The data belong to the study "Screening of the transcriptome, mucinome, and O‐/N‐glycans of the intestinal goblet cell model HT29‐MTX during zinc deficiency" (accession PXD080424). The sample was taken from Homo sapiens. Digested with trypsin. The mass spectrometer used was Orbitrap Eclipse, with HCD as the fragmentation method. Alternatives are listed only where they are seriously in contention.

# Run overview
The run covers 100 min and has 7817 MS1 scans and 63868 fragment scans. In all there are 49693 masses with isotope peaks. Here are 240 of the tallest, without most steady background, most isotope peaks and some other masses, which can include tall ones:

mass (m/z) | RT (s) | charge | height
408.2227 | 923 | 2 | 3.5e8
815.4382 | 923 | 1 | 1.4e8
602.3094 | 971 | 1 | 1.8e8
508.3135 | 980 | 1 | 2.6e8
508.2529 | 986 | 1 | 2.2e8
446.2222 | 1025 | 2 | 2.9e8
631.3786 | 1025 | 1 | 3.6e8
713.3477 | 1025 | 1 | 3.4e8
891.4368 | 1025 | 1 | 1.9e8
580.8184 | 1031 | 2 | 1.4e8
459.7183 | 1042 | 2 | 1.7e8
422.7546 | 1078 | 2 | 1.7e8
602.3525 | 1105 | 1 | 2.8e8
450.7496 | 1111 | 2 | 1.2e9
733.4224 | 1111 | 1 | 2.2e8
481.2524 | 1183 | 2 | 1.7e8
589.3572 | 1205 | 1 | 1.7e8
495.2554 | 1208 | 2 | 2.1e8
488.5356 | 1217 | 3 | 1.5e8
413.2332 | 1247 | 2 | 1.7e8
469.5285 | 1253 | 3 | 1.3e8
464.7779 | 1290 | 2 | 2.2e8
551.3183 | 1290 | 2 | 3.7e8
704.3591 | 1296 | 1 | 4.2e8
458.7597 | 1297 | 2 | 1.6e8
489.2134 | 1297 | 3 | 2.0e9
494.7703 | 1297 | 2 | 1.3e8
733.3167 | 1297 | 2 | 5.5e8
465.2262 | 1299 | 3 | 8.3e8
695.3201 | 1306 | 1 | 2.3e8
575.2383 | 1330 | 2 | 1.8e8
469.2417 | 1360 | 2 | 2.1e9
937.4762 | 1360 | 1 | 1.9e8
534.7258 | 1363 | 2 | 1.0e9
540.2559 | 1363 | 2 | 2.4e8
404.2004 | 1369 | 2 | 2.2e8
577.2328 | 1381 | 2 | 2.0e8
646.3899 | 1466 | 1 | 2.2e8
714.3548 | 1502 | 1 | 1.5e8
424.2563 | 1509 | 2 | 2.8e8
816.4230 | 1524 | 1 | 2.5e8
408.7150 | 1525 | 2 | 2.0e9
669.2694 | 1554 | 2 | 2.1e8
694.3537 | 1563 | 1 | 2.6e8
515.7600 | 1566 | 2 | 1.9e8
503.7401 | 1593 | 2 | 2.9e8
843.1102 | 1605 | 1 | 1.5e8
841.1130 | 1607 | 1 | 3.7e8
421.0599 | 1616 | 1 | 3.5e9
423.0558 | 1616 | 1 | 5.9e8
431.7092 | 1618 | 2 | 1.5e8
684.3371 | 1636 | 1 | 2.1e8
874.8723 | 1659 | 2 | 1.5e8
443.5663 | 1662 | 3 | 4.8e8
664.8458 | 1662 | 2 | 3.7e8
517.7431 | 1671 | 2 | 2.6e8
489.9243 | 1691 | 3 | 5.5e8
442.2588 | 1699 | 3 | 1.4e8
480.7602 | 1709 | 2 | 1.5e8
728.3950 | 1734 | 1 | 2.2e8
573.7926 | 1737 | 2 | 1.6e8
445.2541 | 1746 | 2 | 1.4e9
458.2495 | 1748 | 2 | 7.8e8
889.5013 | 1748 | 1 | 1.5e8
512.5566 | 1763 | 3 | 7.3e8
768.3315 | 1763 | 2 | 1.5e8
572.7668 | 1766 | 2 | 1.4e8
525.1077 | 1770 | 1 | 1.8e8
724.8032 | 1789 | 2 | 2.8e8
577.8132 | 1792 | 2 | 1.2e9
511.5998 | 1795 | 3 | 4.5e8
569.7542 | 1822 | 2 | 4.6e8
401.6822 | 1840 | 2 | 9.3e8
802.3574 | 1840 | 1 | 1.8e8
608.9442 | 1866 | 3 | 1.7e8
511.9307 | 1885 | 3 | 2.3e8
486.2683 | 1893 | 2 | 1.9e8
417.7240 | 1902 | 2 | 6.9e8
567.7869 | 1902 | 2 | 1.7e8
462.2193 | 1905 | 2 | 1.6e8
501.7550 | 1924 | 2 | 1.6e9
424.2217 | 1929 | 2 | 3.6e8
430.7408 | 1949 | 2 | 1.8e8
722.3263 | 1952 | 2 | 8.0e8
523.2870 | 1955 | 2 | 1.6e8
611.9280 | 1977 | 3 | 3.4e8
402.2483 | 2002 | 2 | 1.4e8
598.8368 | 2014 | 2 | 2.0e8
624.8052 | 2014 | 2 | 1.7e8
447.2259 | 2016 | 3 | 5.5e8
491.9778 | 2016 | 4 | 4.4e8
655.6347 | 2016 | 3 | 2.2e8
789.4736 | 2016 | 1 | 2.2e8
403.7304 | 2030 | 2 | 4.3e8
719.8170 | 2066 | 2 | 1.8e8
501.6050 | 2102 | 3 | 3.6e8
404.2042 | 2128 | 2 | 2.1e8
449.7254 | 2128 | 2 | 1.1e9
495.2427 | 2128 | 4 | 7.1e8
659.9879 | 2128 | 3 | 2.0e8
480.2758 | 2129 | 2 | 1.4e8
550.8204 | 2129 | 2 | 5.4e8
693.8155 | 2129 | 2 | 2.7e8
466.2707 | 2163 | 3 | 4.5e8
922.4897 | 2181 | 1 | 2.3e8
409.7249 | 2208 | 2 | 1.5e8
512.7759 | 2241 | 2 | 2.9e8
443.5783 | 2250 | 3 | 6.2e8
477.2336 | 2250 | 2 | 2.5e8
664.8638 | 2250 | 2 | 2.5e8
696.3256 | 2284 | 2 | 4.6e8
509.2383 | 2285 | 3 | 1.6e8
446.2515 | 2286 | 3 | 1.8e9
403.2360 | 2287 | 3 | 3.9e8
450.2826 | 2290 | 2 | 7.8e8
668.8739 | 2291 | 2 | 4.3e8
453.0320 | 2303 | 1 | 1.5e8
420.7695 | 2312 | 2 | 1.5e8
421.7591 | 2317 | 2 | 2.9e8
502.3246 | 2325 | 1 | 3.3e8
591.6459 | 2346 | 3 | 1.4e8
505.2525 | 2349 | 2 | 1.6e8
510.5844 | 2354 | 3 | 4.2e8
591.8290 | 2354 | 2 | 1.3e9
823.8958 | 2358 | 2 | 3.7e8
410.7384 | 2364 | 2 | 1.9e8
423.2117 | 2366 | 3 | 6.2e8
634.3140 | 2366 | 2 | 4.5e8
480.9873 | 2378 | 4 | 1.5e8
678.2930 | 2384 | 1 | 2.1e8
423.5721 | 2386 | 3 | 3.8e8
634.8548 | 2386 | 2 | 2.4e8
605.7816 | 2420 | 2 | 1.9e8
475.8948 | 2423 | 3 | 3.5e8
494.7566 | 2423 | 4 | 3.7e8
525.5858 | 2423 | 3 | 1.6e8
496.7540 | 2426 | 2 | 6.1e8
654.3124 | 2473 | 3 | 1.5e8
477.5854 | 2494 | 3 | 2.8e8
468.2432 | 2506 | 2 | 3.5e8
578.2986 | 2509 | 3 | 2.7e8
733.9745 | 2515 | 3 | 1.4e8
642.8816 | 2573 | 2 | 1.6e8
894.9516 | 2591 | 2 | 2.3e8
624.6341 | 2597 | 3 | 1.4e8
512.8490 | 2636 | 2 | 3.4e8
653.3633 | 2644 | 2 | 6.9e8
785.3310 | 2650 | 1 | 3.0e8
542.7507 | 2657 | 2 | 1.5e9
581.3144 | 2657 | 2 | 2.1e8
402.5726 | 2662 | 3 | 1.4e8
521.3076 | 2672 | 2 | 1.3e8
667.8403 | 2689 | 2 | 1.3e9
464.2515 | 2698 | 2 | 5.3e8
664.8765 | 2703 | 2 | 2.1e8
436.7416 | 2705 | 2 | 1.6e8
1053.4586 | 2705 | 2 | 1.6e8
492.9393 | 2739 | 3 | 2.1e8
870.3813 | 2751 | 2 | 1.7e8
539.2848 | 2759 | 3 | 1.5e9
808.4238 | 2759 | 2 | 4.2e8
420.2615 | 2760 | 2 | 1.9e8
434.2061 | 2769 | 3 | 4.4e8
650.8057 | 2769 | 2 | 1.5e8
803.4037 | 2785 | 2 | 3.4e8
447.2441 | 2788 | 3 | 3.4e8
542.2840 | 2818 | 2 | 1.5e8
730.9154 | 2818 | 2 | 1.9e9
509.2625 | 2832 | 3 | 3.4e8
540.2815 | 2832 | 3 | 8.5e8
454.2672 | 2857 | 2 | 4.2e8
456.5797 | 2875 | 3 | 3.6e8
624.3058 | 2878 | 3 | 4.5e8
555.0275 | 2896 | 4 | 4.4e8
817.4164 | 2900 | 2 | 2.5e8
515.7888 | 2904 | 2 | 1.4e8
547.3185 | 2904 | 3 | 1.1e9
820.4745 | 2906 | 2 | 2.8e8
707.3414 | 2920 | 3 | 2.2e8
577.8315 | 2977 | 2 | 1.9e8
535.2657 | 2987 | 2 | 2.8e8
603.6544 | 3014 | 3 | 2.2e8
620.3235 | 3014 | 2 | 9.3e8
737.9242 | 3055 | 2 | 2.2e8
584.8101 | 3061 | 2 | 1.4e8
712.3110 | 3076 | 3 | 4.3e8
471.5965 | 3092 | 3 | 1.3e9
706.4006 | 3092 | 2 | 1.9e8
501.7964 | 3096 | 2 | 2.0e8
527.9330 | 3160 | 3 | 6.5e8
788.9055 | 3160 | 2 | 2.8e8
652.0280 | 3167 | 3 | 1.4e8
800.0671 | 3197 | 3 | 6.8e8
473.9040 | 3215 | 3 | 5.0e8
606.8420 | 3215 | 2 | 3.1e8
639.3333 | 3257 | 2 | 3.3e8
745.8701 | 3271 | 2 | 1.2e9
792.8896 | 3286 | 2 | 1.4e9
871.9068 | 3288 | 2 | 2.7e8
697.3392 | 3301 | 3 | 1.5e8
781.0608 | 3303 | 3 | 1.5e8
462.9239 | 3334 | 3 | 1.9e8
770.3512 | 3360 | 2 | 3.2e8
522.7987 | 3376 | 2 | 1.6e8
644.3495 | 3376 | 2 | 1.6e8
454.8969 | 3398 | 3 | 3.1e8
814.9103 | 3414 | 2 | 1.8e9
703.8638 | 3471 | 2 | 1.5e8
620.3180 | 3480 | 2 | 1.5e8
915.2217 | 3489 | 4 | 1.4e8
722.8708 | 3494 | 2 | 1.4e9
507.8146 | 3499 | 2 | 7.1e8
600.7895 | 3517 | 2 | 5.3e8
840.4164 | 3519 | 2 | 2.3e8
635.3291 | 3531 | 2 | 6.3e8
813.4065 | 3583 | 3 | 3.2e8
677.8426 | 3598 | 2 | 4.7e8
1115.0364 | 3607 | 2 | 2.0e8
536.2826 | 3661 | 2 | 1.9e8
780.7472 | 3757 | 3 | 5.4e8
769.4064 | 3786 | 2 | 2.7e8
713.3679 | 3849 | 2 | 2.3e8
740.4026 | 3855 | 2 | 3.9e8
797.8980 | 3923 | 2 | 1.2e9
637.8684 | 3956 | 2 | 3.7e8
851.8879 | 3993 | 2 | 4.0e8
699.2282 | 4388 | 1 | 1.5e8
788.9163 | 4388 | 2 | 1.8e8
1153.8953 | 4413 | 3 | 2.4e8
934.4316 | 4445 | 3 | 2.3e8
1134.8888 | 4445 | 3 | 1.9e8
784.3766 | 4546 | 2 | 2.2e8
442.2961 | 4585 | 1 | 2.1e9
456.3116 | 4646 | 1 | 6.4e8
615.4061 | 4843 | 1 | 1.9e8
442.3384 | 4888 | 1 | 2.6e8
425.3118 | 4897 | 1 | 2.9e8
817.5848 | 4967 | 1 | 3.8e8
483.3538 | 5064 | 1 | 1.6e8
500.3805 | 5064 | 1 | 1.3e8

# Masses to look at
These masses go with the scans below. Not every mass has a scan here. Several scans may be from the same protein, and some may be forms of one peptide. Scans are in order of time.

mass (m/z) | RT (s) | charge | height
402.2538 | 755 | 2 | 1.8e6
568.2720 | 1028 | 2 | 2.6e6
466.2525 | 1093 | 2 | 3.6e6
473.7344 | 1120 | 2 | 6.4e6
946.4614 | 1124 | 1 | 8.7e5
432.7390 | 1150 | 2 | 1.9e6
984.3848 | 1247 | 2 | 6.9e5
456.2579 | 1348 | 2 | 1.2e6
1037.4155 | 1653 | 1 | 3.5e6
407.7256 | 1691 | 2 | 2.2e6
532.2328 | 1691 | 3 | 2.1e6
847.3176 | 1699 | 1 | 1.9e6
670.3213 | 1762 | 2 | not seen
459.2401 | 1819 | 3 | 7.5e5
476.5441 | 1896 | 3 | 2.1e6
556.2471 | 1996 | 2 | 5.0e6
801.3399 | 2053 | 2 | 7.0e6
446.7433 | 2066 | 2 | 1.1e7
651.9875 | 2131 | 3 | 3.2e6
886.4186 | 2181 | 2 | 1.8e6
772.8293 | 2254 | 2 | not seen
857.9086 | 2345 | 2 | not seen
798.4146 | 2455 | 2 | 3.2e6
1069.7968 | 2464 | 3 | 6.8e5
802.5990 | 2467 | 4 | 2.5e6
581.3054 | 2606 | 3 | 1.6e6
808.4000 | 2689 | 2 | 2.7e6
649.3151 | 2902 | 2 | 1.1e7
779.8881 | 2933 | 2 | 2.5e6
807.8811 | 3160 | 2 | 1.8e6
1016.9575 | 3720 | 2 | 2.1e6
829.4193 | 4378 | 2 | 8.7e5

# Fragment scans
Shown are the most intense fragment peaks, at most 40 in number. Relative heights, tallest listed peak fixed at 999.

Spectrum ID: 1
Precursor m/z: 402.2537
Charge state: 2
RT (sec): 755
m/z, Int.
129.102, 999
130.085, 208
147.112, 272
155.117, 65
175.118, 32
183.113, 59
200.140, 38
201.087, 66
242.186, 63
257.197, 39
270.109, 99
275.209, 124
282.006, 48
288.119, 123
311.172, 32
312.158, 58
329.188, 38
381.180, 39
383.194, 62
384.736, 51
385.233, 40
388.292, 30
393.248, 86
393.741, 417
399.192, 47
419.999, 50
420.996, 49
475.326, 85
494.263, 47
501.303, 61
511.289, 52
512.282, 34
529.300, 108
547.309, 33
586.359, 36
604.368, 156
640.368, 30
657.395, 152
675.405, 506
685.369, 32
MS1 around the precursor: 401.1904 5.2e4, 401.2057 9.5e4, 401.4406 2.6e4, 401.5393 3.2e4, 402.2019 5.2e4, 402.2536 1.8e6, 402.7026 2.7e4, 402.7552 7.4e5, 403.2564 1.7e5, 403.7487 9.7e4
Labelled peaks: 147.112 y1, 275.209 y2, 388.292 y3, 475.326 y4, 604.368 y5, 675.405 y6, 200.140 b2, 529.300 b5, 657.395 b6, 129.102 y1-H2O, 130.085 y1-NH3, 257.197 y2-H2O, 586.359 y5-H2O, 183.113 b2-NH3, 311.172 b3-H2O, 312.158 b3-NH3, 399.192 b4-NH3, 511.289 b5-H2O, 640.368 b6-NH3, 501.303 a5, 393.248 p-H2O++, 393.741 p-NH3++, 201.087 AE internal, 242.186 LK internal, 270.109 AES-H2O internal, 288.119 AES internal
Match: KAESLKK
ID confidence: 99%
From: Alanine--tRNA ligase, cytoplasmic (AARS1, P49588)

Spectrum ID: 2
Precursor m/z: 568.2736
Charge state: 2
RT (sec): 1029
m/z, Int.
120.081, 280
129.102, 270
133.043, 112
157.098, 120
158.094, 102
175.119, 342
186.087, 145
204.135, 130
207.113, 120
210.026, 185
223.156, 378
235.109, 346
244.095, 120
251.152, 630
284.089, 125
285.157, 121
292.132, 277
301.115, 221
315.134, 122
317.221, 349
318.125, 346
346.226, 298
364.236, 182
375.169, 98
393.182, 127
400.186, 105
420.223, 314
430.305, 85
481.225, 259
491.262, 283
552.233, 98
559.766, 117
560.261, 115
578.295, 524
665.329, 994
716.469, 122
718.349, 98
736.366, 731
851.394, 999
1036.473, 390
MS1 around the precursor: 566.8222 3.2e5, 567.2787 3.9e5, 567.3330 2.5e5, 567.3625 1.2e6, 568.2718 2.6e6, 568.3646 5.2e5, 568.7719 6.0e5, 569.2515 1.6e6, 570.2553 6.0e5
Labelled peaks: 175.119 y1, 420.223 y4, 491.262 y5, 578.295 y6, 665.329 y7, 736.366 y8, 851.394 y9, 1036.473 y11, 157.098 b2, 285.157 b3, 400.186 b4, 158.094 y1-NH3, 718.349 y8-H2O, 481.225 y10-H2O++, 129.102 a2, 559.766 p-NH3++, 186.087 GQ internal, 244.095 QD internal, 301.115 GQD internal, 315.134 QDA internal
Match: VGQDASSAGSTR
ID confidence: 99%
From: Ephrin-B2 (EFNB2, P52799)

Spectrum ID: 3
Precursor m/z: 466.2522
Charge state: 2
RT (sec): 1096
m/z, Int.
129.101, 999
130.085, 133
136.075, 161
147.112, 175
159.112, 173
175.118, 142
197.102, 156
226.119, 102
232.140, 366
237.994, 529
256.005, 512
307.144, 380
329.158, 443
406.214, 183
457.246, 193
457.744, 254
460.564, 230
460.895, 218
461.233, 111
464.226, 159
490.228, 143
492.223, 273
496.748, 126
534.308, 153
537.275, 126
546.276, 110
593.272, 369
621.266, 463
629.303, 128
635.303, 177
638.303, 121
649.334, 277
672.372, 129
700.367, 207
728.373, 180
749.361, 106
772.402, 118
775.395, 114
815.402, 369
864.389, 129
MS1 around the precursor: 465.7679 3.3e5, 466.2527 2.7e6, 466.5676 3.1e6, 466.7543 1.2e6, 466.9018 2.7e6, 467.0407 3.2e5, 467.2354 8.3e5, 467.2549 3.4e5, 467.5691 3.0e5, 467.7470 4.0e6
Labelled peaks: 175.118 y1, 232.140 y2, 490.228 y4, 700.367 b6, 629.303 y5-NH3, 728.373 y6-NH3, 815.402 y7-NH3, 159.112 a2, 672.372 a6, 457.246 p-H2O++, 457.744 p-NH3++
Match: VSVREEGR
ID confidence: 90%
From: Laminin subunit alpha-5 (LAMA5, O15230)

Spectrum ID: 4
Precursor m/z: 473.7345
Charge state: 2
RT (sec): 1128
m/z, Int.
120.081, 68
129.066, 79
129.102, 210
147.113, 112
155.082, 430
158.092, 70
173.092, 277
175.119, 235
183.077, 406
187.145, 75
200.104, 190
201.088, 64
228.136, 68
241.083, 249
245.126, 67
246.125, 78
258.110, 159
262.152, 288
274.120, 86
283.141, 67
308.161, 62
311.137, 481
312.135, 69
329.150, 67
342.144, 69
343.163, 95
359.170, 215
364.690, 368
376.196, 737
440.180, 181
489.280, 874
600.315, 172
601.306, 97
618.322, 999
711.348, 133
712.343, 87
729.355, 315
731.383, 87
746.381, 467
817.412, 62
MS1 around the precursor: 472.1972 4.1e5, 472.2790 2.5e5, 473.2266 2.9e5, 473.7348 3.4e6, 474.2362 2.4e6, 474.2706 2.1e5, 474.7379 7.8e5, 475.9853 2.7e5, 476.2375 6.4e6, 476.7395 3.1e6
Labelled peaks: 175.119 y1, 262.152 y2, 376.196 y3, 489.280 y4, 618.322 y5, 746.381 y6, 817.412 y7, 201.088 b2, 329.150 b3, 158.092 y1-NH3, 245.126 y2-NH3, 359.170 y3-NH3, 600.315 y5-H2O, 729.355 y6-NH3, 364.690 y6-H2O++, 183.077 b2-H2O, 311.137 b3-H2O, 440.180 b4-H2O, 173.092 a2, 200.104 AQ internal, 228.136 LN internal, 258.110 QE internal
Match: EAQELNSR
ID confidence: 99%
From: Laminin subunit alpha-5 (LAMA5, O15230)

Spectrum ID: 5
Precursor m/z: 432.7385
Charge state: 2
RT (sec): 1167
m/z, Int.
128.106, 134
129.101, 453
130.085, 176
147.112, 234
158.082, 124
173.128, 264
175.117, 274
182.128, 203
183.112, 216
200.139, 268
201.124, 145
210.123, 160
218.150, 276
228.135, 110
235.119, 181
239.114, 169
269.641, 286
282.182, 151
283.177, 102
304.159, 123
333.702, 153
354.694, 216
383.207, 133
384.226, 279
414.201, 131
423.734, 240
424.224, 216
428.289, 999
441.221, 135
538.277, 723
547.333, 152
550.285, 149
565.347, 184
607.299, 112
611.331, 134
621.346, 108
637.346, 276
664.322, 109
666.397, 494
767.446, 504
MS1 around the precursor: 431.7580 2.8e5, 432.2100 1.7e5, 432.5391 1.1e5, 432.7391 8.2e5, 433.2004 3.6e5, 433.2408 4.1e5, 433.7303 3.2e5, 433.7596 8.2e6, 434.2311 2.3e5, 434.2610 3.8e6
Labelled peaks: 175.117 y1, 304.159 y2, 441.221 y3, 538.277 y4, 269.641 y4++, 637.346 y5, 228.135 b2, 210.123 b2-H2O, 200.139 a2, 423.734 p-H2O++, 424.224 p-NH3++
Match: QVVPHER
ID confidence: 99%
From: Laminin subunit alpha-5 (LAMA5, O15230)

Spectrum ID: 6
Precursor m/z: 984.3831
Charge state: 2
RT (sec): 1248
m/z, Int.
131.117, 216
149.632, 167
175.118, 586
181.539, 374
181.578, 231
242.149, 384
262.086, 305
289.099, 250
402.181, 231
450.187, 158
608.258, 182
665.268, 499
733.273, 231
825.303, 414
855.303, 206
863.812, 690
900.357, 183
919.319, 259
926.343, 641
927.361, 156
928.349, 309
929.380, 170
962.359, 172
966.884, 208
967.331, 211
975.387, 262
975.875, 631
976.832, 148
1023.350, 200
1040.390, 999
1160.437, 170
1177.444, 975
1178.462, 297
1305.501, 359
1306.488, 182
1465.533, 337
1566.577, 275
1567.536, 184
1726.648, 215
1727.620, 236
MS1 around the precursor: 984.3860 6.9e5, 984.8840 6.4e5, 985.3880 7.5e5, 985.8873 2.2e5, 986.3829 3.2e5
Labelled peaks: 175.118 y1, 665.268 y6, 825.303 y7, 926.343 y8, 1040.390 y9, 1177.444 y10, 1305.501 y11, 1465.533 y12, 733.273 y12++, 1566.577 y13, 863.812 y14++, 242.149 b2, 402.181 b3, 1023.350 y9-NH3, 1160.437 y10-NH3, 855.303 y14-NH3++, 919.319 y15-NH3++, 975.387 p-H2O++, 975.875 p-NH3++, 262.086 C(cam)T internal
Match: LQC(cam)TC(cam)QHNTC(cam)GGTC(cam)DR
ID confidence: 99%
From: Laminin subunit alpha-5 (LAMA5, O15230)

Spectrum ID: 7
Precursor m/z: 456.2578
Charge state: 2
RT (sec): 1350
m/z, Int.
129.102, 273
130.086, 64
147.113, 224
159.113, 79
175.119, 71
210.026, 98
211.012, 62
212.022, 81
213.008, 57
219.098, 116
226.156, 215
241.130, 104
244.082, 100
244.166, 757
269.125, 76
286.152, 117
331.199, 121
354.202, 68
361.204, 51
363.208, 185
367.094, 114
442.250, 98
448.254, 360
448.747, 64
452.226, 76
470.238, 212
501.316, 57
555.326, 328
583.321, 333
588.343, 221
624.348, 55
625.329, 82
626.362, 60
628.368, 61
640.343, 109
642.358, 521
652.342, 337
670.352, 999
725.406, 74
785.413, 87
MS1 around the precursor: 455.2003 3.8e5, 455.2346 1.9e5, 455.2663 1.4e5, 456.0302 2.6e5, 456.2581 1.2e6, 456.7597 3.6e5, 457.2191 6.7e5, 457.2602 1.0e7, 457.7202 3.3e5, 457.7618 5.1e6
Labelled peaks: 175.119 y1, 501.316 y4, 588.343 y5, 725.406 y6, 363.208 y6++, 354.202 y6-H2O++, 159.113 a2
Match: SVHSVINR
ID confidence: 90%
From: Polypeptide N-acetylgalactosaminyltransferase 5 (GALNT5, Q7Z7M9)

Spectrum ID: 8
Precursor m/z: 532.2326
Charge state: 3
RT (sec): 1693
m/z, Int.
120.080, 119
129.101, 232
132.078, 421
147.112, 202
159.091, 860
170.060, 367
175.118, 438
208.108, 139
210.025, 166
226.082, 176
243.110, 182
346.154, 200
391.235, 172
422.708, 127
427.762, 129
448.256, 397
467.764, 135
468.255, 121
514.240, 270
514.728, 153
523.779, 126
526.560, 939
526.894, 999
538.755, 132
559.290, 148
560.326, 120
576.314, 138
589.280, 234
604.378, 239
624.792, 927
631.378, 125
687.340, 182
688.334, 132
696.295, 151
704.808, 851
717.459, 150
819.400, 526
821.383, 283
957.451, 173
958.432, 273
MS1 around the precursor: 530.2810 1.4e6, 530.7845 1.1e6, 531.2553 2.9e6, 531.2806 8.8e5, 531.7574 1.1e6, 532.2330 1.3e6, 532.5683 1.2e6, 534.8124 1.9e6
Labelled peaks: 175.118 y1, 538.755 y8++, 589.280 y9++, 624.792 y10++, 704.808 y11++, 696.295 y11-NH3++, 526.560 p-NH3+++, 159.091 immonium W, 526.894 p-NH3+++ isotope
Match: WC(cam)ATTHNYDRDR
ID confidence: 90%
From: Hepatocyte growth factor activator serine protease (HGFAC, Q04756)

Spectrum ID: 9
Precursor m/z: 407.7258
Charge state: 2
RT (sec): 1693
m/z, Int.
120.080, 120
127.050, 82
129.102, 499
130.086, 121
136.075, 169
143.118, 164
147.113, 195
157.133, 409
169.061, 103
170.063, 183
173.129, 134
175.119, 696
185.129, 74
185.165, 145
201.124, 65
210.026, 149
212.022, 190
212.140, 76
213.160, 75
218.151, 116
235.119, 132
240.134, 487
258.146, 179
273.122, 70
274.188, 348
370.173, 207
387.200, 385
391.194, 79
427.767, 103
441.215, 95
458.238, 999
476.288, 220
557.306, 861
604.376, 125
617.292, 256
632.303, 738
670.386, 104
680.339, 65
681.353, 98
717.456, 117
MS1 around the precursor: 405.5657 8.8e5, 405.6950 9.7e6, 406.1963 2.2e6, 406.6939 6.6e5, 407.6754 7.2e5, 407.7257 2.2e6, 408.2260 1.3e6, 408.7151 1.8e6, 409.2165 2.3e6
Labelled peaks: 175.119 y1, 387.200 y3, 458.238 y4, 557.306 y5, 670.386 y6, 258.146 b3, 273.122 y2-NH3, 370.173 y3-NH3, 441.215 y4-NH3, 127.050 b2-H2O, 240.134 b3-H2O, 173.129 SL-CO internal, 185.165 LV-CO internal, 201.124 SL internal, 213.160 LV internal
Match: GSLVAPDR
ID confidence: 99%
From: Alanine--tRNA ligase, cytoplasmic (AARS1, P49588)

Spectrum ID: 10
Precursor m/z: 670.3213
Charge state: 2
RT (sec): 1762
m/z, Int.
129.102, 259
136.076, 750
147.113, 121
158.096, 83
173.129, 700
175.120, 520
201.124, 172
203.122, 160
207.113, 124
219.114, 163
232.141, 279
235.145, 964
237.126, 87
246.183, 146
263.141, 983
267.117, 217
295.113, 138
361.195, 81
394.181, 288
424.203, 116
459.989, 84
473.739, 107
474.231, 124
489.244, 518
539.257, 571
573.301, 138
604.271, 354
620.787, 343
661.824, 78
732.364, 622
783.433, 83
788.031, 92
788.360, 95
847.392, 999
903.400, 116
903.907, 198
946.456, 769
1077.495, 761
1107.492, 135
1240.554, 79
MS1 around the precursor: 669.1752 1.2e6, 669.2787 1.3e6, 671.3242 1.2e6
Labelled peaks: 175.120 y1, 489.244 y4, 604.271 y5, 732.364 y6, 847.392 y7, 424.203 y7++, 946.456 y8, 473.739 y8++, 1077.495 y9, 539.257 y9++, 1240.554 y10, 620.787 y10++, 263.141 b2, 394.181 b3, 235.145 a2, 267.117 YM-CO internal, 295.113 YM internal, 136.076 immonium Y
Match: VYMVDKDQADR
ID confidence: 99%
From: Ephrin-B2 (EFNB2, P52799)

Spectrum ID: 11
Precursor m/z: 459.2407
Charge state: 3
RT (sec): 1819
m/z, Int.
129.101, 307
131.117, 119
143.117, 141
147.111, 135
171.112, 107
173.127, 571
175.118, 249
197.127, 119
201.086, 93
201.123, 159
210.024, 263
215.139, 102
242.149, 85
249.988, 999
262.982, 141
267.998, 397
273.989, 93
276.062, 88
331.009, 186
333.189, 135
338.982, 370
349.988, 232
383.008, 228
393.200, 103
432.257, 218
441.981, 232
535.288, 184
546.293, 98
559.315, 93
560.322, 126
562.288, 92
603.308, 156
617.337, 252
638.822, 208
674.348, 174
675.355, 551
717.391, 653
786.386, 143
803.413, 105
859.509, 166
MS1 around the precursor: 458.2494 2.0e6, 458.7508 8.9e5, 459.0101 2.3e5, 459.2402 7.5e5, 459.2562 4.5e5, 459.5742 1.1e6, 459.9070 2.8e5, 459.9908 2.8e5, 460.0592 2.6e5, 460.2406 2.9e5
Labelled peaks: 147.111 y1, 535.288 y4, 859.509 y7, 603.308 y10++, 638.822 y11++, 171.112 b2, 242.149 b3, 129.101 y1-H2O, 143.117 a2
Match: VAAC(cam)DPVKPYQK
ID confidence: 90%
From: Polypeptide N-acetylgalactosaminyltransferase 5 (GALNT5, Q7Z7M9)

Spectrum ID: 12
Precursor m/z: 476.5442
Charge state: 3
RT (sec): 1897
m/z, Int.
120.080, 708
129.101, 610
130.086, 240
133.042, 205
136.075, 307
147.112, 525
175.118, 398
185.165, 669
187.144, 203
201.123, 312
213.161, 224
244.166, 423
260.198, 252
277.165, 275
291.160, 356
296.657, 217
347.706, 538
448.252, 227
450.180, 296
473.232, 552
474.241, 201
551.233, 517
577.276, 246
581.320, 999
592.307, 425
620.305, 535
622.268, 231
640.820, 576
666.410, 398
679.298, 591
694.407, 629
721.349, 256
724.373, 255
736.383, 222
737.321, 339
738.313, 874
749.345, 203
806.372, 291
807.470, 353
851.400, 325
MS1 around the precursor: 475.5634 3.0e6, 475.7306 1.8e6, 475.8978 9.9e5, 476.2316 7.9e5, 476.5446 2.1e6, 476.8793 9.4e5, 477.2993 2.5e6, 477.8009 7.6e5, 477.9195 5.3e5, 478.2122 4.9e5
Labelled peaks: 175.118 y1, 450.180 y3, 551.233 y4, 622.268 y5, 679.298 y6, 473.232 b4, 620.305 b5, 749.345 b6, 806.372 b7, 133.042 a1, 592.307 a5, 721.349 a6, 120.080 immonium F
Match: C(cam)RVGFEGATC(cam)DR
ID confidence: 99%
From: Laminin subunit alpha-5 (LAMA5, O15230)

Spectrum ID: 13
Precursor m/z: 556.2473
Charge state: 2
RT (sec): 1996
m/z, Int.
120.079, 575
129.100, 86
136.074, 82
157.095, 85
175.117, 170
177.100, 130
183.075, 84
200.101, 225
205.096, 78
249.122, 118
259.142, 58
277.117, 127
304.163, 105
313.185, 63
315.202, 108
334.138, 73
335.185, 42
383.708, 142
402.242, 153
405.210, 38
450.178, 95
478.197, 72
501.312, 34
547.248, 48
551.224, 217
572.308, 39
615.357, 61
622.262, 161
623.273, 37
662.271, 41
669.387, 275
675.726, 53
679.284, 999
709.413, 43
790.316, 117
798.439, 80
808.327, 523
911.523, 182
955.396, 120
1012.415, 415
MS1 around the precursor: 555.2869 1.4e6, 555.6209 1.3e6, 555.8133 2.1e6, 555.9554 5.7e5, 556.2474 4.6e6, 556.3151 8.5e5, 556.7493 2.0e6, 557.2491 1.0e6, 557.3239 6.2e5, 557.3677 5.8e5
Relative to scan 12, this peptide measures about 316.13 Da lighter. Recurring here: that scan's y1, y3, y4, y5 and y6. Moved by the same mass: scan 12's b4 to 157.095 (b2 here).
Labelled peaks: 175.117 y1, 450.178 y3, 551.224 y4, 622.262 y5, 679.284 y6, 808.327 y7, 955.396 y8, 478.197 y8++, 1012.415 y9, 157.095 b2, 304.163 b3, 790.316 y7-H2O, 129.100 a2, 177.100 GF-CO internal, 205.096 GF internal, 249.122 FE-CO internal, 277.117 FE internal, 334.138 GFE internal, 120.079 immonium F
Match: VGFEGATC(cam)DR
ID confidence: 99%
From: Laminin subunit alpha-5 (LAMA5, O15230)
Likely also present: AQLEPVASPAK/2 at m/z 555.81, with 200.101 b2, 313.185 b3, 315.202 y3, 798.439 y8, 911.523 y9

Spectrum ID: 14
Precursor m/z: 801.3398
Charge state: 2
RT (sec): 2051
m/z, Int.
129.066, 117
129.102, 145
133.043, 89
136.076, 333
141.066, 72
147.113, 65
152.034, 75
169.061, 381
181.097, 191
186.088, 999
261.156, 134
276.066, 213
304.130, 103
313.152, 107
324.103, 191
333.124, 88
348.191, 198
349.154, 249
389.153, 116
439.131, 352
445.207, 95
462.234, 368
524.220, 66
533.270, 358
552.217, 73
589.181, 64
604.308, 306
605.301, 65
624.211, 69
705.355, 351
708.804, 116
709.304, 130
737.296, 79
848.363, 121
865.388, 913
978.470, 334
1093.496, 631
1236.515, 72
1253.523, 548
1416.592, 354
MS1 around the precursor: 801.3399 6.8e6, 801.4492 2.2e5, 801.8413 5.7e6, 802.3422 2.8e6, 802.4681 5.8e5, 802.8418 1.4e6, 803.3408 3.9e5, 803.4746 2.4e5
Labelled peaks: 147.113 y1, 261.156 y2, 348.191 y3, 462.234 y4, 533.270 y5, 604.308 y6, 705.355 y7, 865.388 y8, 978.470 y9, 1093.496 y10, 1253.523 y11, 1416.592 y12, 708.804 y12++, 186.088 b2, 349.154 b3, 624.211 b5, 737.296 b6, 129.102 y1-H2O, 445.207 y4-NH3, 848.363 y8-NH3, 1236.515 y11-NH3, 169.061 b2-NH3, 709.304 a6, 276.066 C(cam)D internal, 324.103 YC(cam) internal, 333.124 C(cam)TA internal, 389.153 C(cam)DI internal, 439.131 YC(cam)D internal, 552.217 YC(cam)DI internal, 133.043 immonium C(cam), 136.076 immonium Y
Match: GQYC(cam)DIC(cam)TAANSNK
ID confidence: 99%
From: Laminin subunit alpha-5 (LAMA5, O15230)

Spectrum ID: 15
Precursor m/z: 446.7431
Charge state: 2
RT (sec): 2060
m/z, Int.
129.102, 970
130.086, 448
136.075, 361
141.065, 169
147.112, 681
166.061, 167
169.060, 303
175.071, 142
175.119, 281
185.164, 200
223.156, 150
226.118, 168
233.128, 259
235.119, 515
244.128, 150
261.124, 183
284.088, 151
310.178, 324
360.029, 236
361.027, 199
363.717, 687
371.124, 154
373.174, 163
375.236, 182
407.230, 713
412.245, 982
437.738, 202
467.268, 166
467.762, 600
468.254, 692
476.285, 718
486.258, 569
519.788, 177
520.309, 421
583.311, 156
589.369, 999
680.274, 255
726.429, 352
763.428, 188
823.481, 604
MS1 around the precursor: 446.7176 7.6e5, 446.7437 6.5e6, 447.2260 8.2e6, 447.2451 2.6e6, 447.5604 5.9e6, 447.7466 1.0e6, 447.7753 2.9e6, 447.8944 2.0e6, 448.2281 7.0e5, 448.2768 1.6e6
Labelled peaks: 147.112 y1, 310.178 y2, 407.230 y3, 520.309 y4, 763.428 y6, 373.174 b3, 486.258 b4, 583.311 b5, 129.102 y1-H2O, 130.086 y1-NH3, 468.254 b4-H2O, 235.119 b4-NH3++, 437.738 p-H2O++, 136.075 immonium Y
Match: (ac)-SDKLPYK
ID confidence: 99%
From: Adenosylhomocysteinase (AHCY, P23526)

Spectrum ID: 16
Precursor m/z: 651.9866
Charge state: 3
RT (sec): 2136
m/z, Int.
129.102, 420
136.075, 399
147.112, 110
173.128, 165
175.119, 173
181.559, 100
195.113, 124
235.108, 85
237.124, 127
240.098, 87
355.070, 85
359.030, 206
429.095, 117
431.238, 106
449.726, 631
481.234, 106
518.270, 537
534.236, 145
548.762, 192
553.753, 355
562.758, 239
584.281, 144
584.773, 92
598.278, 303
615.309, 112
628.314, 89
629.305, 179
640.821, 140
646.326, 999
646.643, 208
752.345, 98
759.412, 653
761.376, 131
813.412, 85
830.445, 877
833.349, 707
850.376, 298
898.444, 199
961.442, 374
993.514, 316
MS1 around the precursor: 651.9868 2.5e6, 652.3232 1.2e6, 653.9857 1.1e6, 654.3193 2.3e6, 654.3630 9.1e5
Labelled peaks: 175.119 y1, 431.238 y3, 518.270 y4, 646.326 y5, 759.412 y6, 830.445 y7, 993.514 y8, 615.309 b5, 833.349 b7, 961.442 b8, 562.758 b9++, 598.278 b10++, 628.314 y5-H2O, 629.305 y5-NH3, 813.412 y7-NH3, 553.753 b9-H2O++, 173.128 a2, 235.108 YA internal, 136.075 immonium Y
Match: ISREECDKYALQSQQR
ID confidence: 99%
From: 3-ketoacyl-CoA thiolase, mitochondrial (ACAA2, P42765)

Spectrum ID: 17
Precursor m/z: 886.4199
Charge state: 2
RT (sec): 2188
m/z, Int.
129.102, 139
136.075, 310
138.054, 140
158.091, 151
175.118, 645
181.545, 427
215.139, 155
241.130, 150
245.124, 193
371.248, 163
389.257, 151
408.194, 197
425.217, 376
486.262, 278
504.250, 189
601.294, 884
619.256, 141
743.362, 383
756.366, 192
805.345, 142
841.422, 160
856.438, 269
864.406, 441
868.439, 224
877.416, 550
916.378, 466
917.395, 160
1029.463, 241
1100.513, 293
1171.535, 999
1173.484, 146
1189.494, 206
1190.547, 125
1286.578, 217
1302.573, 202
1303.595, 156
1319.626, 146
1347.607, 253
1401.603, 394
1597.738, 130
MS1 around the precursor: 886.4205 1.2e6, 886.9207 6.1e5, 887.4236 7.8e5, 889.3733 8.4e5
Labelled peaks: 175.118 y1, 425.217 y3, 756.366 y6, 916.378 y7, 1029.463 y8, 1100.513 y9, 1171.535 y10, 1286.578 y11, 1401.603 y12, 215.139 b2, 371.248 b3, 486.262 b4, 601.294 b5, 743.362 b7, 856.438 b8, 1347.607 b12, 1597.738 b14, 158.091 y1-NH3, 245.124 y2-NH3, 408.194 y3-NH3, 1319.626 a12, 877.416 p-H2O++, 136.075 immonium Y
Match: ITRDDAAIC(cam)TTEYSR
ID confidence: 99%
From: Laminin subunit alpha-5 (LAMA5, O15230)

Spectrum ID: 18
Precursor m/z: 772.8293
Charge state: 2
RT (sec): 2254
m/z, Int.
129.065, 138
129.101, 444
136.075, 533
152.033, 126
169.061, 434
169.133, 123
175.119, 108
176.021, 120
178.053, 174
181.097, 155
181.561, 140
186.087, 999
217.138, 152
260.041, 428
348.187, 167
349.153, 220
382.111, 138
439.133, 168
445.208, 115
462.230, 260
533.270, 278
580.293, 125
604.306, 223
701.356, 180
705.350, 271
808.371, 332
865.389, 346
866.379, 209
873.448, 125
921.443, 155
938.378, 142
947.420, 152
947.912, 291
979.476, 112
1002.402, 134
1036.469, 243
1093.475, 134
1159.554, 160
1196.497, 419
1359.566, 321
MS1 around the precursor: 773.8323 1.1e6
Compared with scan 14, this peptide measures about 57.02 Da lighter. Recurring here: scan 14's y3, y4, y5, y6, y7, y8 and y10.
Labelled peaks: 348.187 y3, 462.230 y4, 533.270 y5, 604.306 y6, 705.350 y7, 865.389 y8, 1093.475 y10, 129.101 y1-H2O, 445.208 y4-NH3, 136.075 immonium Y
Match: QYC(cam)DIC(cam)TAANSNK
ID confidence: 99%
From: Laminin subunit alpha-5 (LAMA5, O15230)

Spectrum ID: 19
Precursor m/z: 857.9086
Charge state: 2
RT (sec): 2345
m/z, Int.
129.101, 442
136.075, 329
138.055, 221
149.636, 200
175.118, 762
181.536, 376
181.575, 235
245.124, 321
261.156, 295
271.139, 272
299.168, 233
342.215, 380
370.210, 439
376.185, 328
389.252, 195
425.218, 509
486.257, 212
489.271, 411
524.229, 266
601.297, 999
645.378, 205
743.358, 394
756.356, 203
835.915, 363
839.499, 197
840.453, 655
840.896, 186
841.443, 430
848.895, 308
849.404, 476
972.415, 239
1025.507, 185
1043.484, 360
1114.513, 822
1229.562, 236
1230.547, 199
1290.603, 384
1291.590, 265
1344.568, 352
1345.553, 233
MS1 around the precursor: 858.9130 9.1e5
Against scan 17, this peptide measures about 57.02 Da lighter. Shared peaks include that scan's b4, b5, b7, y1, y3 and y6. Shifted by that mass: that scan's b12 to 1290.603, y9 to 1043.484, y10 to 1114.513, y11 to 1229.562, y12 to 1344.568.
Labelled peaks: 175.118 y1, 425.218 y3, 756.356 y6, 1043.484 y9, 1114.513 y10, 1229.562 y11, 1344.568 y12, 486.257 b4, 601.297 b5, 743.358 b7, 1290.603 b12, 245.124 y2-NH3, 848.895 p-H2O++, 849.404 p-NH3++, 136.075 immonium Y
Match: ITRDDAAICTTEYSR
ID confidence: 99%
From: Laminin subunit alpha-5 (LAMA5, O15230)

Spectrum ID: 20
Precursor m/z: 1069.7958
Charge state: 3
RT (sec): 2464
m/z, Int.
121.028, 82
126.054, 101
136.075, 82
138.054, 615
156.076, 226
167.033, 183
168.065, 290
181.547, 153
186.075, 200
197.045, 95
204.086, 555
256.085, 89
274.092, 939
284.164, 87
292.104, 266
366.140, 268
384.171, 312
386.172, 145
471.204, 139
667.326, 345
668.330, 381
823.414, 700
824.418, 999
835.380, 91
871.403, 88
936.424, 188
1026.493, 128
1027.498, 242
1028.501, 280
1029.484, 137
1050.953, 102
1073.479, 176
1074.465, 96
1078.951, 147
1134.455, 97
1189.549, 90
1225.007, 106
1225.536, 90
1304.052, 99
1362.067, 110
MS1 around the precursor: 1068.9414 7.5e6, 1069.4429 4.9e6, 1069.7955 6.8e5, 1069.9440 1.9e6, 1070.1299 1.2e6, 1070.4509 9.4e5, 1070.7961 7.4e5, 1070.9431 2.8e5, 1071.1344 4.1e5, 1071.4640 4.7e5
Labelled peaks: 835.380 y7, 936.424 y8, 1073.479 y9, 1078.951 y19++, 1134.455 y20-NH3++, 136.075 immonium Y
Match: ASQSLDGTYQGGGVC(cam)IDC(cam)QHHTTGVNC(cam)ER
ID confidence: 60%
Also possible: anything else 40%
From: Laminin subunit alpha-5 (LAMA5, O15230), if the peptide is right

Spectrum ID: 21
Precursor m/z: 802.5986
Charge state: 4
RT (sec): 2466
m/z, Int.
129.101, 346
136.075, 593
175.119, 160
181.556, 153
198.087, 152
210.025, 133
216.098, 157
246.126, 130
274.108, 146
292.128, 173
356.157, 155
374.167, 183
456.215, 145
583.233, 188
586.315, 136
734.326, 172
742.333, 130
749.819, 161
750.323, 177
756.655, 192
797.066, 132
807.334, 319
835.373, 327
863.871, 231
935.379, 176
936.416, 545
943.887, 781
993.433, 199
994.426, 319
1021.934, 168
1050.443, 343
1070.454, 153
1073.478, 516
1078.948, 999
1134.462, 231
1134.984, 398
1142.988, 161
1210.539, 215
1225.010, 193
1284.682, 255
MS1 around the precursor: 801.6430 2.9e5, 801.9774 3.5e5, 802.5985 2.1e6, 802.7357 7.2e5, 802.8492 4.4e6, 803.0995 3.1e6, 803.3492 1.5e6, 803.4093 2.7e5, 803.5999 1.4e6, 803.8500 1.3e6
Labelled peaks: 175.119 y1, 734.326 y6, 835.373 y7, 936.416 y8, 1073.478 y9, 1210.539 y10, 749.819 y12++, 807.334 y13++, 863.871 y14++, 943.887 y15++, 993.433 y16++, 1021.934 y17++, 1050.443 y18++, 1078.948 y19++, 1142.988 y20++, 374.167 b4, 935.379 y15-NH3++, 1134.462 y20-NH3++, 356.157 b4-H2O, 742.333 b8-H2O, 198.087 SQ-H2O internal, 216.098 SQ internal, 292.128 YQ internal, 136.075 immonium Y, 750.323 y12++ isotope
Match: ASQSLDGTYQGGGVC(cam)IDC(cam)QHHTTGVNC(cam)ER
ID confidence: 99%
From: Laminin subunit alpha-5 (LAMA5, O15230)

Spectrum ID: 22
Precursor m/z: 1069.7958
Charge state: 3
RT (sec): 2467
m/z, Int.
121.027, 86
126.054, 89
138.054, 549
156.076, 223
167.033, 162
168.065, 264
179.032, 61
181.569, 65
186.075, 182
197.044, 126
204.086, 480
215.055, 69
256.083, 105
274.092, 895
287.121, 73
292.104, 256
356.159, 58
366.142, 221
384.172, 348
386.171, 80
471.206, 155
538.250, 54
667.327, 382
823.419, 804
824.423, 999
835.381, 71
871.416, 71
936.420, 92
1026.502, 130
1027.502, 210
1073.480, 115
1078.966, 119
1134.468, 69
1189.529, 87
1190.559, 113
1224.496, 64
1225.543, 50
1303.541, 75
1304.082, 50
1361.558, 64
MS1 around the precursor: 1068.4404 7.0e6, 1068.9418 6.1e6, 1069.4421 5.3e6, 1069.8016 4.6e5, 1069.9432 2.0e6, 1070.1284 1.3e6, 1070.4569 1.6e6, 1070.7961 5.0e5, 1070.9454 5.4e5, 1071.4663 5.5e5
Same neutral mass as scan 21, at another charge and at about the same time. Recurring here: scan 21's y7, y8, y9 and y19++.
Labelled peaks: 835.381 y7, 936.420 y8, 1073.480 y9, 1078.966 y19++, 1224.496 y21++, 1303.541 y23++, 1134.468 y20-NH3++, 356.159 b4-H2O
Match: ASQSLDGTYQGGGVC(cam)IDC(cam)QHHTTGVNC(cam)ER
ID confidence: 60%
Also possible: anything else 40%
From: Laminin subunit alpha-5 (LAMA5, O15230), if the peptide is right

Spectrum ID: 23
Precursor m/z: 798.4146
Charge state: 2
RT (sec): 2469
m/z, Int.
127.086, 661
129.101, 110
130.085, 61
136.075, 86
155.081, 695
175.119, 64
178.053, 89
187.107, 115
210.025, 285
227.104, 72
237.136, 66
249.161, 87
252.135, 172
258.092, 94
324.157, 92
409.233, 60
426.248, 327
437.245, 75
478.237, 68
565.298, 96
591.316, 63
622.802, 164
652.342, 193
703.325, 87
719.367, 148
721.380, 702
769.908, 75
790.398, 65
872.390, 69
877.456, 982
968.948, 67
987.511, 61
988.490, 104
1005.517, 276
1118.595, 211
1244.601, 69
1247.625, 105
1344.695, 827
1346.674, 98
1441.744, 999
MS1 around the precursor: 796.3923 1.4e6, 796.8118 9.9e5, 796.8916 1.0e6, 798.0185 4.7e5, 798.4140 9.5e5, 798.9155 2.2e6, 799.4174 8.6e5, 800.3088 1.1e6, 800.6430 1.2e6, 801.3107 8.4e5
Labelled peaks: 175.119 y1, 426.248 y4, 652.342 y6, 877.456 y8, 1005.517 y9, 1118.595 y10, 1247.625 y11, 1344.695 y12, 1441.744 y13, 721.380 y13++, 769.908 y14++, 155.081 b2, 252.135 b3, 478.237 b5, 591.316 b6, 719.367 b7, 987.511 y9-H2O, 988.490 y9-NH3, 127.086 a2, 227.104 PE internal, 324.157 PPE internal, 565.298 PPELQ internal
Match: GPPPELQPQPEGPPR
ID confidence: 99%
From: Laminin subunit alpha-5 (LAMA5, O15230)

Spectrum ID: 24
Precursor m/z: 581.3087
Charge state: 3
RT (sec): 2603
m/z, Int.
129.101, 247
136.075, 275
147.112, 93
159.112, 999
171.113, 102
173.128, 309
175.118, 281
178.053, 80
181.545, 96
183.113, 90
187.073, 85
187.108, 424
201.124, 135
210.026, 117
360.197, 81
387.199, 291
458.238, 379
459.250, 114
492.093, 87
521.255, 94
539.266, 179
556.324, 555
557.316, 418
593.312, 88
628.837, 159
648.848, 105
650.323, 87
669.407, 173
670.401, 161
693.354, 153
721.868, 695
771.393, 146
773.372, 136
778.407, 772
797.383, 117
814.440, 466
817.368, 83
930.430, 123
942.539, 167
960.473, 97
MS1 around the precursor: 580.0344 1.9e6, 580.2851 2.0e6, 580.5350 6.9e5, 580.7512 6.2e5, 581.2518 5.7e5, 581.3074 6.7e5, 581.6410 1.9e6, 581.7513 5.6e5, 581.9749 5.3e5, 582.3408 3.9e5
Against scan 9, the neutral mass is about 927.47 Da heavier. Shared peaks include scan 9's y1, y3, y4 and y6.
Labelled peaks: 175.118 y1, 387.199 y3, 458.238 y4, 670.401 y6, 814.440 y8, 942.539 y9, 628.837 y12++, 693.354 y13++, 721.868 y14++, 778.407 y15++, 187.108 b2, 593.312 b12++, 159.112 a2, 171.113 LG internal, 173.128 SL-CO internal, 183.113 SL-H2O internal, 187.073 GE internal, 201.124 SL internal
Match: SVLGEADQKGSLVAPDR
ID confidence: 99%
From: Alanine--tRNA ligase, cytoplasmic (AARS1, P49588)

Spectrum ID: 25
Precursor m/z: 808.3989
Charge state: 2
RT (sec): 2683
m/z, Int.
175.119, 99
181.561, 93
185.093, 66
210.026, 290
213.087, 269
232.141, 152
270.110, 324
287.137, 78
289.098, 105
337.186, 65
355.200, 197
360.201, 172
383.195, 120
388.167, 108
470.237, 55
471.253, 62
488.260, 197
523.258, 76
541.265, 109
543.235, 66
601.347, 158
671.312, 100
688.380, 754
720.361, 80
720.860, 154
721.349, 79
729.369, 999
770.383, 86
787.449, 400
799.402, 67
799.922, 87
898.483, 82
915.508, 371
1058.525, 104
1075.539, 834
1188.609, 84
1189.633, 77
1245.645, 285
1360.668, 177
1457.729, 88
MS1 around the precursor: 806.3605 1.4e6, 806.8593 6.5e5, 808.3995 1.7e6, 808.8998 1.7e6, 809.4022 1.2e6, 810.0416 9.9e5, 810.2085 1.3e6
Labelled peaks: 175.119 y1, 232.141 y2, 360.201 y3, 488.260 y4, 601.347 y5, 688.380 y6, 787.449 y7, 915.508 y8, 1075.539 y9, 1188.609 y10, 1245.645 y11, 1360.668 y12, 1457.729 y13, 729.369 y13++, 541.265 b6, 898.483 y8-NH3, 1058.525 y9-NH3, 720.361 y13-H2O++, 720.860 y13-NH3++, 523.258 b6-H2O, 799.402 p-H2O++, 185.093 SP internal, 213.087 PD internal, 270.110 PDG internal, 289.098 C(cam)Q internal, 383.195 PDGL internal, 388.167 C(cam)QV internal
Match: ASPDGLC(cam)QVSLQQGR
ID confidence: 99%
From: Laminin subunit alpha-5 (LAMA5, O15230)

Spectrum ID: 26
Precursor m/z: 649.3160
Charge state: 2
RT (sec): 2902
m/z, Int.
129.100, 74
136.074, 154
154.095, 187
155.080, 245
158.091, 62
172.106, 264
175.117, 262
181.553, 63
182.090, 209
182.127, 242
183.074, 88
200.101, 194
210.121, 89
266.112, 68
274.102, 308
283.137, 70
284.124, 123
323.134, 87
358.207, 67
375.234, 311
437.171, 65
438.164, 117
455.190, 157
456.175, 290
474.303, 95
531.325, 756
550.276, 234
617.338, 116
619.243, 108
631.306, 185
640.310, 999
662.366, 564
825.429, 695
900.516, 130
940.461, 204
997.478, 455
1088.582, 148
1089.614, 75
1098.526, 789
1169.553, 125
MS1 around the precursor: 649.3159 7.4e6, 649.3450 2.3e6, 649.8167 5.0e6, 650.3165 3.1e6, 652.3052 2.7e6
Labelled peaks: 175.117 y1, 375.234 y3, 474.303 y4, 531.325 y5, 662.366 y6, 825.429 y7, 940.461 y8, 997.478 y9, 1098.526 y10, 1169.553 y11, 200.101 b2, 158.091 y1-NH3, 358.207 y3-NH3, 182.090 b2-H2O, 183.074 b2-NH3, 283.137 b3-H2O, 284.124 b3-NH3, 455.190 b5-H2O, 456.175 b5-NH3, 619.243 b6-NH3, 172.106 a2, 640.310 p-H2O++, 274.102 TGD internal, 136.074 immonium Y
Match: QATGDYMGVSLR
ID confidence: 99%
From: Laminin subunit alpha-5 (LAMA5, O15230)

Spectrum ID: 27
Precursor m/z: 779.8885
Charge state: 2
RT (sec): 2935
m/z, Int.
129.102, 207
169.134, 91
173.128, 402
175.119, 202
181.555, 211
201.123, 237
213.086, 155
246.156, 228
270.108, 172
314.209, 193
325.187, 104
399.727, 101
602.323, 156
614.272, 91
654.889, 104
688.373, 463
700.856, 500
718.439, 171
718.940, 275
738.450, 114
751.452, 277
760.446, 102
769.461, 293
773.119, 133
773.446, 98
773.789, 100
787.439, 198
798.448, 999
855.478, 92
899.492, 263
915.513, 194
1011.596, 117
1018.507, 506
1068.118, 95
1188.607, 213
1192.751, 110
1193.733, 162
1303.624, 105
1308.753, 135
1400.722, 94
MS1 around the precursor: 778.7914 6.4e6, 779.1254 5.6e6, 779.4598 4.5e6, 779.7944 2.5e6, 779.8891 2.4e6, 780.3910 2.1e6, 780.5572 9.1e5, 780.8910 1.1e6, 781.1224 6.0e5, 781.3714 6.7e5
Relative to scan 25, this peptide measures about 57.02 Da lighter. The peaks in common include that scan's y1, y6, y7 and y8. Moved by the same mass, divided by the ion's charge: that scan's y9 to 1018.507, y11 to 1188.607, y12 to 1303.624, y13 to 1400.722, y13++ to 700.856.
Labelled peaks: 175.119 y1, 688.373 y6, 787.439 y7, 915.513 y8, 1018.507 y9, 1188.607 y11, 1303.624 y12, 1400.722 y13, 700.856 y13++, 270.108 PDG internal
Match: ASPDGLCQVSLQQGR
ID confidence: 99%
From: Laminin subunit alpha-5 (LAMA5, O15230)

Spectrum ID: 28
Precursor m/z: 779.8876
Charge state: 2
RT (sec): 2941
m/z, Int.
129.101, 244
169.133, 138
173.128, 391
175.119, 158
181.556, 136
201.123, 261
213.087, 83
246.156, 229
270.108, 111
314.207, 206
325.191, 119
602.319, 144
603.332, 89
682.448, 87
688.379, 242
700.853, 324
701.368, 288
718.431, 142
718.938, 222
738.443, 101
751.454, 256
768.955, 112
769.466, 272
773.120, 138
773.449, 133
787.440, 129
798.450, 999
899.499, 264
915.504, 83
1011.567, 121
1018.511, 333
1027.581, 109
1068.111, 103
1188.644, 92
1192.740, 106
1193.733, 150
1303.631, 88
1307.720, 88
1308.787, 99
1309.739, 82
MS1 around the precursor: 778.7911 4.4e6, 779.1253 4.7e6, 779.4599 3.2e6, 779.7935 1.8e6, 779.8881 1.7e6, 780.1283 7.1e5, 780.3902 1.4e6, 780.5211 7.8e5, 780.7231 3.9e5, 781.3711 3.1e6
Same precursor as scan 27 and at about the same time. Recurring here: that scan's y1, y6, y7, y8, y9, y12 and y13++.
Labelled peaks: 175.119 y1, 688.379 y6, 787.440 y7, 915.504 y8, 1018.511 y9, 1303.631 y12, 700.853 y13++
Match: ASPDGLCQVSLQQGR
ID confidence: 99%
From: Laminin subunit alpha-5 (LAMA5, O15230)

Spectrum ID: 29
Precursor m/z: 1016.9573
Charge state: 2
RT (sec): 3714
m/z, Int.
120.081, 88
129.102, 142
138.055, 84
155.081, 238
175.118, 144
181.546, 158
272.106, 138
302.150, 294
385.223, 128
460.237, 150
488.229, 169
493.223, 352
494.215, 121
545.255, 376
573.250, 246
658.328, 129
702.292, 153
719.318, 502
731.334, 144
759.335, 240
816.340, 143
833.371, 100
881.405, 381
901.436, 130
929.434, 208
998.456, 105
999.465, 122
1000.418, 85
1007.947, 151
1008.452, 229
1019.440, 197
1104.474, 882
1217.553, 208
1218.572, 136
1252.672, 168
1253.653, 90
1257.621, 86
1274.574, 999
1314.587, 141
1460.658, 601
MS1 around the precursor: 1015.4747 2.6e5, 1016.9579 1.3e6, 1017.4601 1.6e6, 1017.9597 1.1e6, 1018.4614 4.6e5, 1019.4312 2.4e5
Labelled peaks: 175.118 y1, 493.223 y4, 719.318 y6, 833.371 y7, 1104.474 y10, 1217.553 y11, 1274.574 y12, 1460.658 y13, 881.405 y16++, 272.106 b2, 573.250 b5, 759.335 b6, 816.340 b7, 929.434 b8, 1314.587 b12, 702.292 y6-NH3, 1000.418 y9-NH3, 998.456 b9-H2O, 545.255 a5, 731.334 a6, 901.436 a8, 1007.947 p-H2O++, 1008.452 p-NH3++, 155.081 PG internal, 302.150 PGF internal, 488.229 PGFW internal, 120.081 immonium F, 999.465 b9-H2O isotope
Match: C(pyrocam)KPGFWGLSPSNPEGC(cam)TR
ID confidence: 75%
Also possible: anything else 25%
From: Laminin subunit alpha-5 (LAMA5, O15230), if the peptide is right

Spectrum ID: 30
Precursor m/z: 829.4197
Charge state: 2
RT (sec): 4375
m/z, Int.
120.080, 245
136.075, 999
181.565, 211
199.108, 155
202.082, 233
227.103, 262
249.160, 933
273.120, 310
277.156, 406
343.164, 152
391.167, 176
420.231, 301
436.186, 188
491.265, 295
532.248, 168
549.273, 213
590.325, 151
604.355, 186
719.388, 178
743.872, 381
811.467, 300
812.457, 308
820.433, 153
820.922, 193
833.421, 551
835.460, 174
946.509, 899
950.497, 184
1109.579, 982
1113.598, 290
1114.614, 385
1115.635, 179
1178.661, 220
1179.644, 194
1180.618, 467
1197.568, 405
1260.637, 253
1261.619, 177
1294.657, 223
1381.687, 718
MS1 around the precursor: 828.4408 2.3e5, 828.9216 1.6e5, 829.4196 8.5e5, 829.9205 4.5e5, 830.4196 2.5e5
Labelled peaks: 420.231 y4, 491.265 y5, 604.355 y6, 719.388 y7, 833.421 y8, 946.509 y9, 1109.579 y10, 1180.618 y11, 1294.657 y12, 1381.687 y13, 277.156 b2, 549.273 b5, 532.248 b5-NH3, 249.160 a2, 820.433 p-H2O++, 820.922 p-NH3++, 202.082 SN internal, 273.120 SNA internal, 343.164 LND internal, 436.186 YSNA internal, 136.075 immonium Y
Match: LYSNAYLNDLAGCIK
ID confidence: 99%
From: Aldehyde dehydrogenase 1A1 (ALDH1A1, P00352)

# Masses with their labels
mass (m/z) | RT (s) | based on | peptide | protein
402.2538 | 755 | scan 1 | KAESLKK | AARS1
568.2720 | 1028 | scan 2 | VGQDASSAGSTR | EFNB2
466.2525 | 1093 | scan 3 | VSVREEGR | LAMA5
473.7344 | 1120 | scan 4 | EAQELNSR | LAMA5
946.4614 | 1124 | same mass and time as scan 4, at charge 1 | EAQELNSR | LAMA5
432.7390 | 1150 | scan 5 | QVVPHER | LAMA5
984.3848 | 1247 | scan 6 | LQC(cam)TC(cam)QHNTC(cam)GGTC(cam)DR | LAMA5
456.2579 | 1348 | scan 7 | SVHSVINR | GALNT5
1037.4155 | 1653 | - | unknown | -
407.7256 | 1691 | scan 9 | GSLVAPDR | AARS1
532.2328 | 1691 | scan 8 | WC(cam)ATTHNYDRDR | HGFAC
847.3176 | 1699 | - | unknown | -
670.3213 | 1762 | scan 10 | VYMVDKDQADR | EFNB2
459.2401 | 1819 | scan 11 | VAAC(cam)DPVKPYQK | GALNT5
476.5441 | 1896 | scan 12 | C(cam)RVGFEGATC(cam)DR | LAMA5
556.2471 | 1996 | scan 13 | VGFEGATC(cam)DR | LAMA5
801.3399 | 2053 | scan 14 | GQYC(cam)DIC(cam)TAANSNK | LAMA5
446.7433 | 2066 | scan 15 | (ac)-SDKLPYK | AHCY
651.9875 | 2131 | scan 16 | ISREECDKYALQSQQR | ACAA2
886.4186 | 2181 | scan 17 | ITRDDAAIC(cam)TTEYSR | LAMA5
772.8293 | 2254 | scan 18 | QYC(cam)DIC(cam)TAANSNK | LAMA5
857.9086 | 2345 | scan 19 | ITRDDAAICTTEYSR | LAMA5
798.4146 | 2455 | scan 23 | GPPPELQPQPEGPPR | LAMA5
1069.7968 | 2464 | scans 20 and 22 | ASQSLDGTYQGGGVC(cam)IDC(cam)QHHTTGVNC(cam)ER (uncertain) | LAMA5, if the peptide is right
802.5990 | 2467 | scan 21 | ASQSLDGTYQGGGVC(cam)IDC(cam)QHHTTGVNC(cam)ER | LAMA5
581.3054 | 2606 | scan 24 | SVLGEADQKGSLVAPDR | AARS1
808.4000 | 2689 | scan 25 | ASPDGLC(cam)QVSLQQGR | LAMA5
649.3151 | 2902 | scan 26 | QATGDYMGVSLR | LAMA5
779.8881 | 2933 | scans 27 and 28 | ASPDGLCQVSLQQGR | LAMA5
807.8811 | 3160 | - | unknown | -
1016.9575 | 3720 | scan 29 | C(pyrocam)KPGFWGLSPSNPEGC(cam)TR (uncertain) | LAMA5, if the peptide is right
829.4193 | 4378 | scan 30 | LYSNAYLNDLAGCIK | ALDH1A1

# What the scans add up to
- Scans 1, 9 and 24: 3 peptides of Alanine--tRNA ligase, cytoplasmic (AARS1, P49588). These scans cover residues 617-633 and 766-772 of its 968 residues.
- Scans 2 and 10: 2 peptides of Ephrin-B2 (EFNB2, P52799). These scans cover residues 78-88 and 164-175 of its 333 residues.
- Scans 3, 4, 5, 6, 12, 13, 14, 17, 18, 19, 21, 23, 25, 26, 27 and 28: 13 peptides of Laminin subunit alpha-5 (LAMA5, O15230). These scans cover residues 100-113, 207-221, 320-335, 379-407, 562-573, 946-953, 1661-1667, 2397-2404, 2789-2800, 3166-3180 and 3229-3243 of its 3695 residues. Scans 20, 22 and 29 may belong here too.
- Scans 7 and 11: 2 peptides of Polypeptide N-acetylgalactosaminyltransferase 5 (GALNT5, Q7Z7M9). These scans cover residues 515-522 and 920-931 of its 940 residues.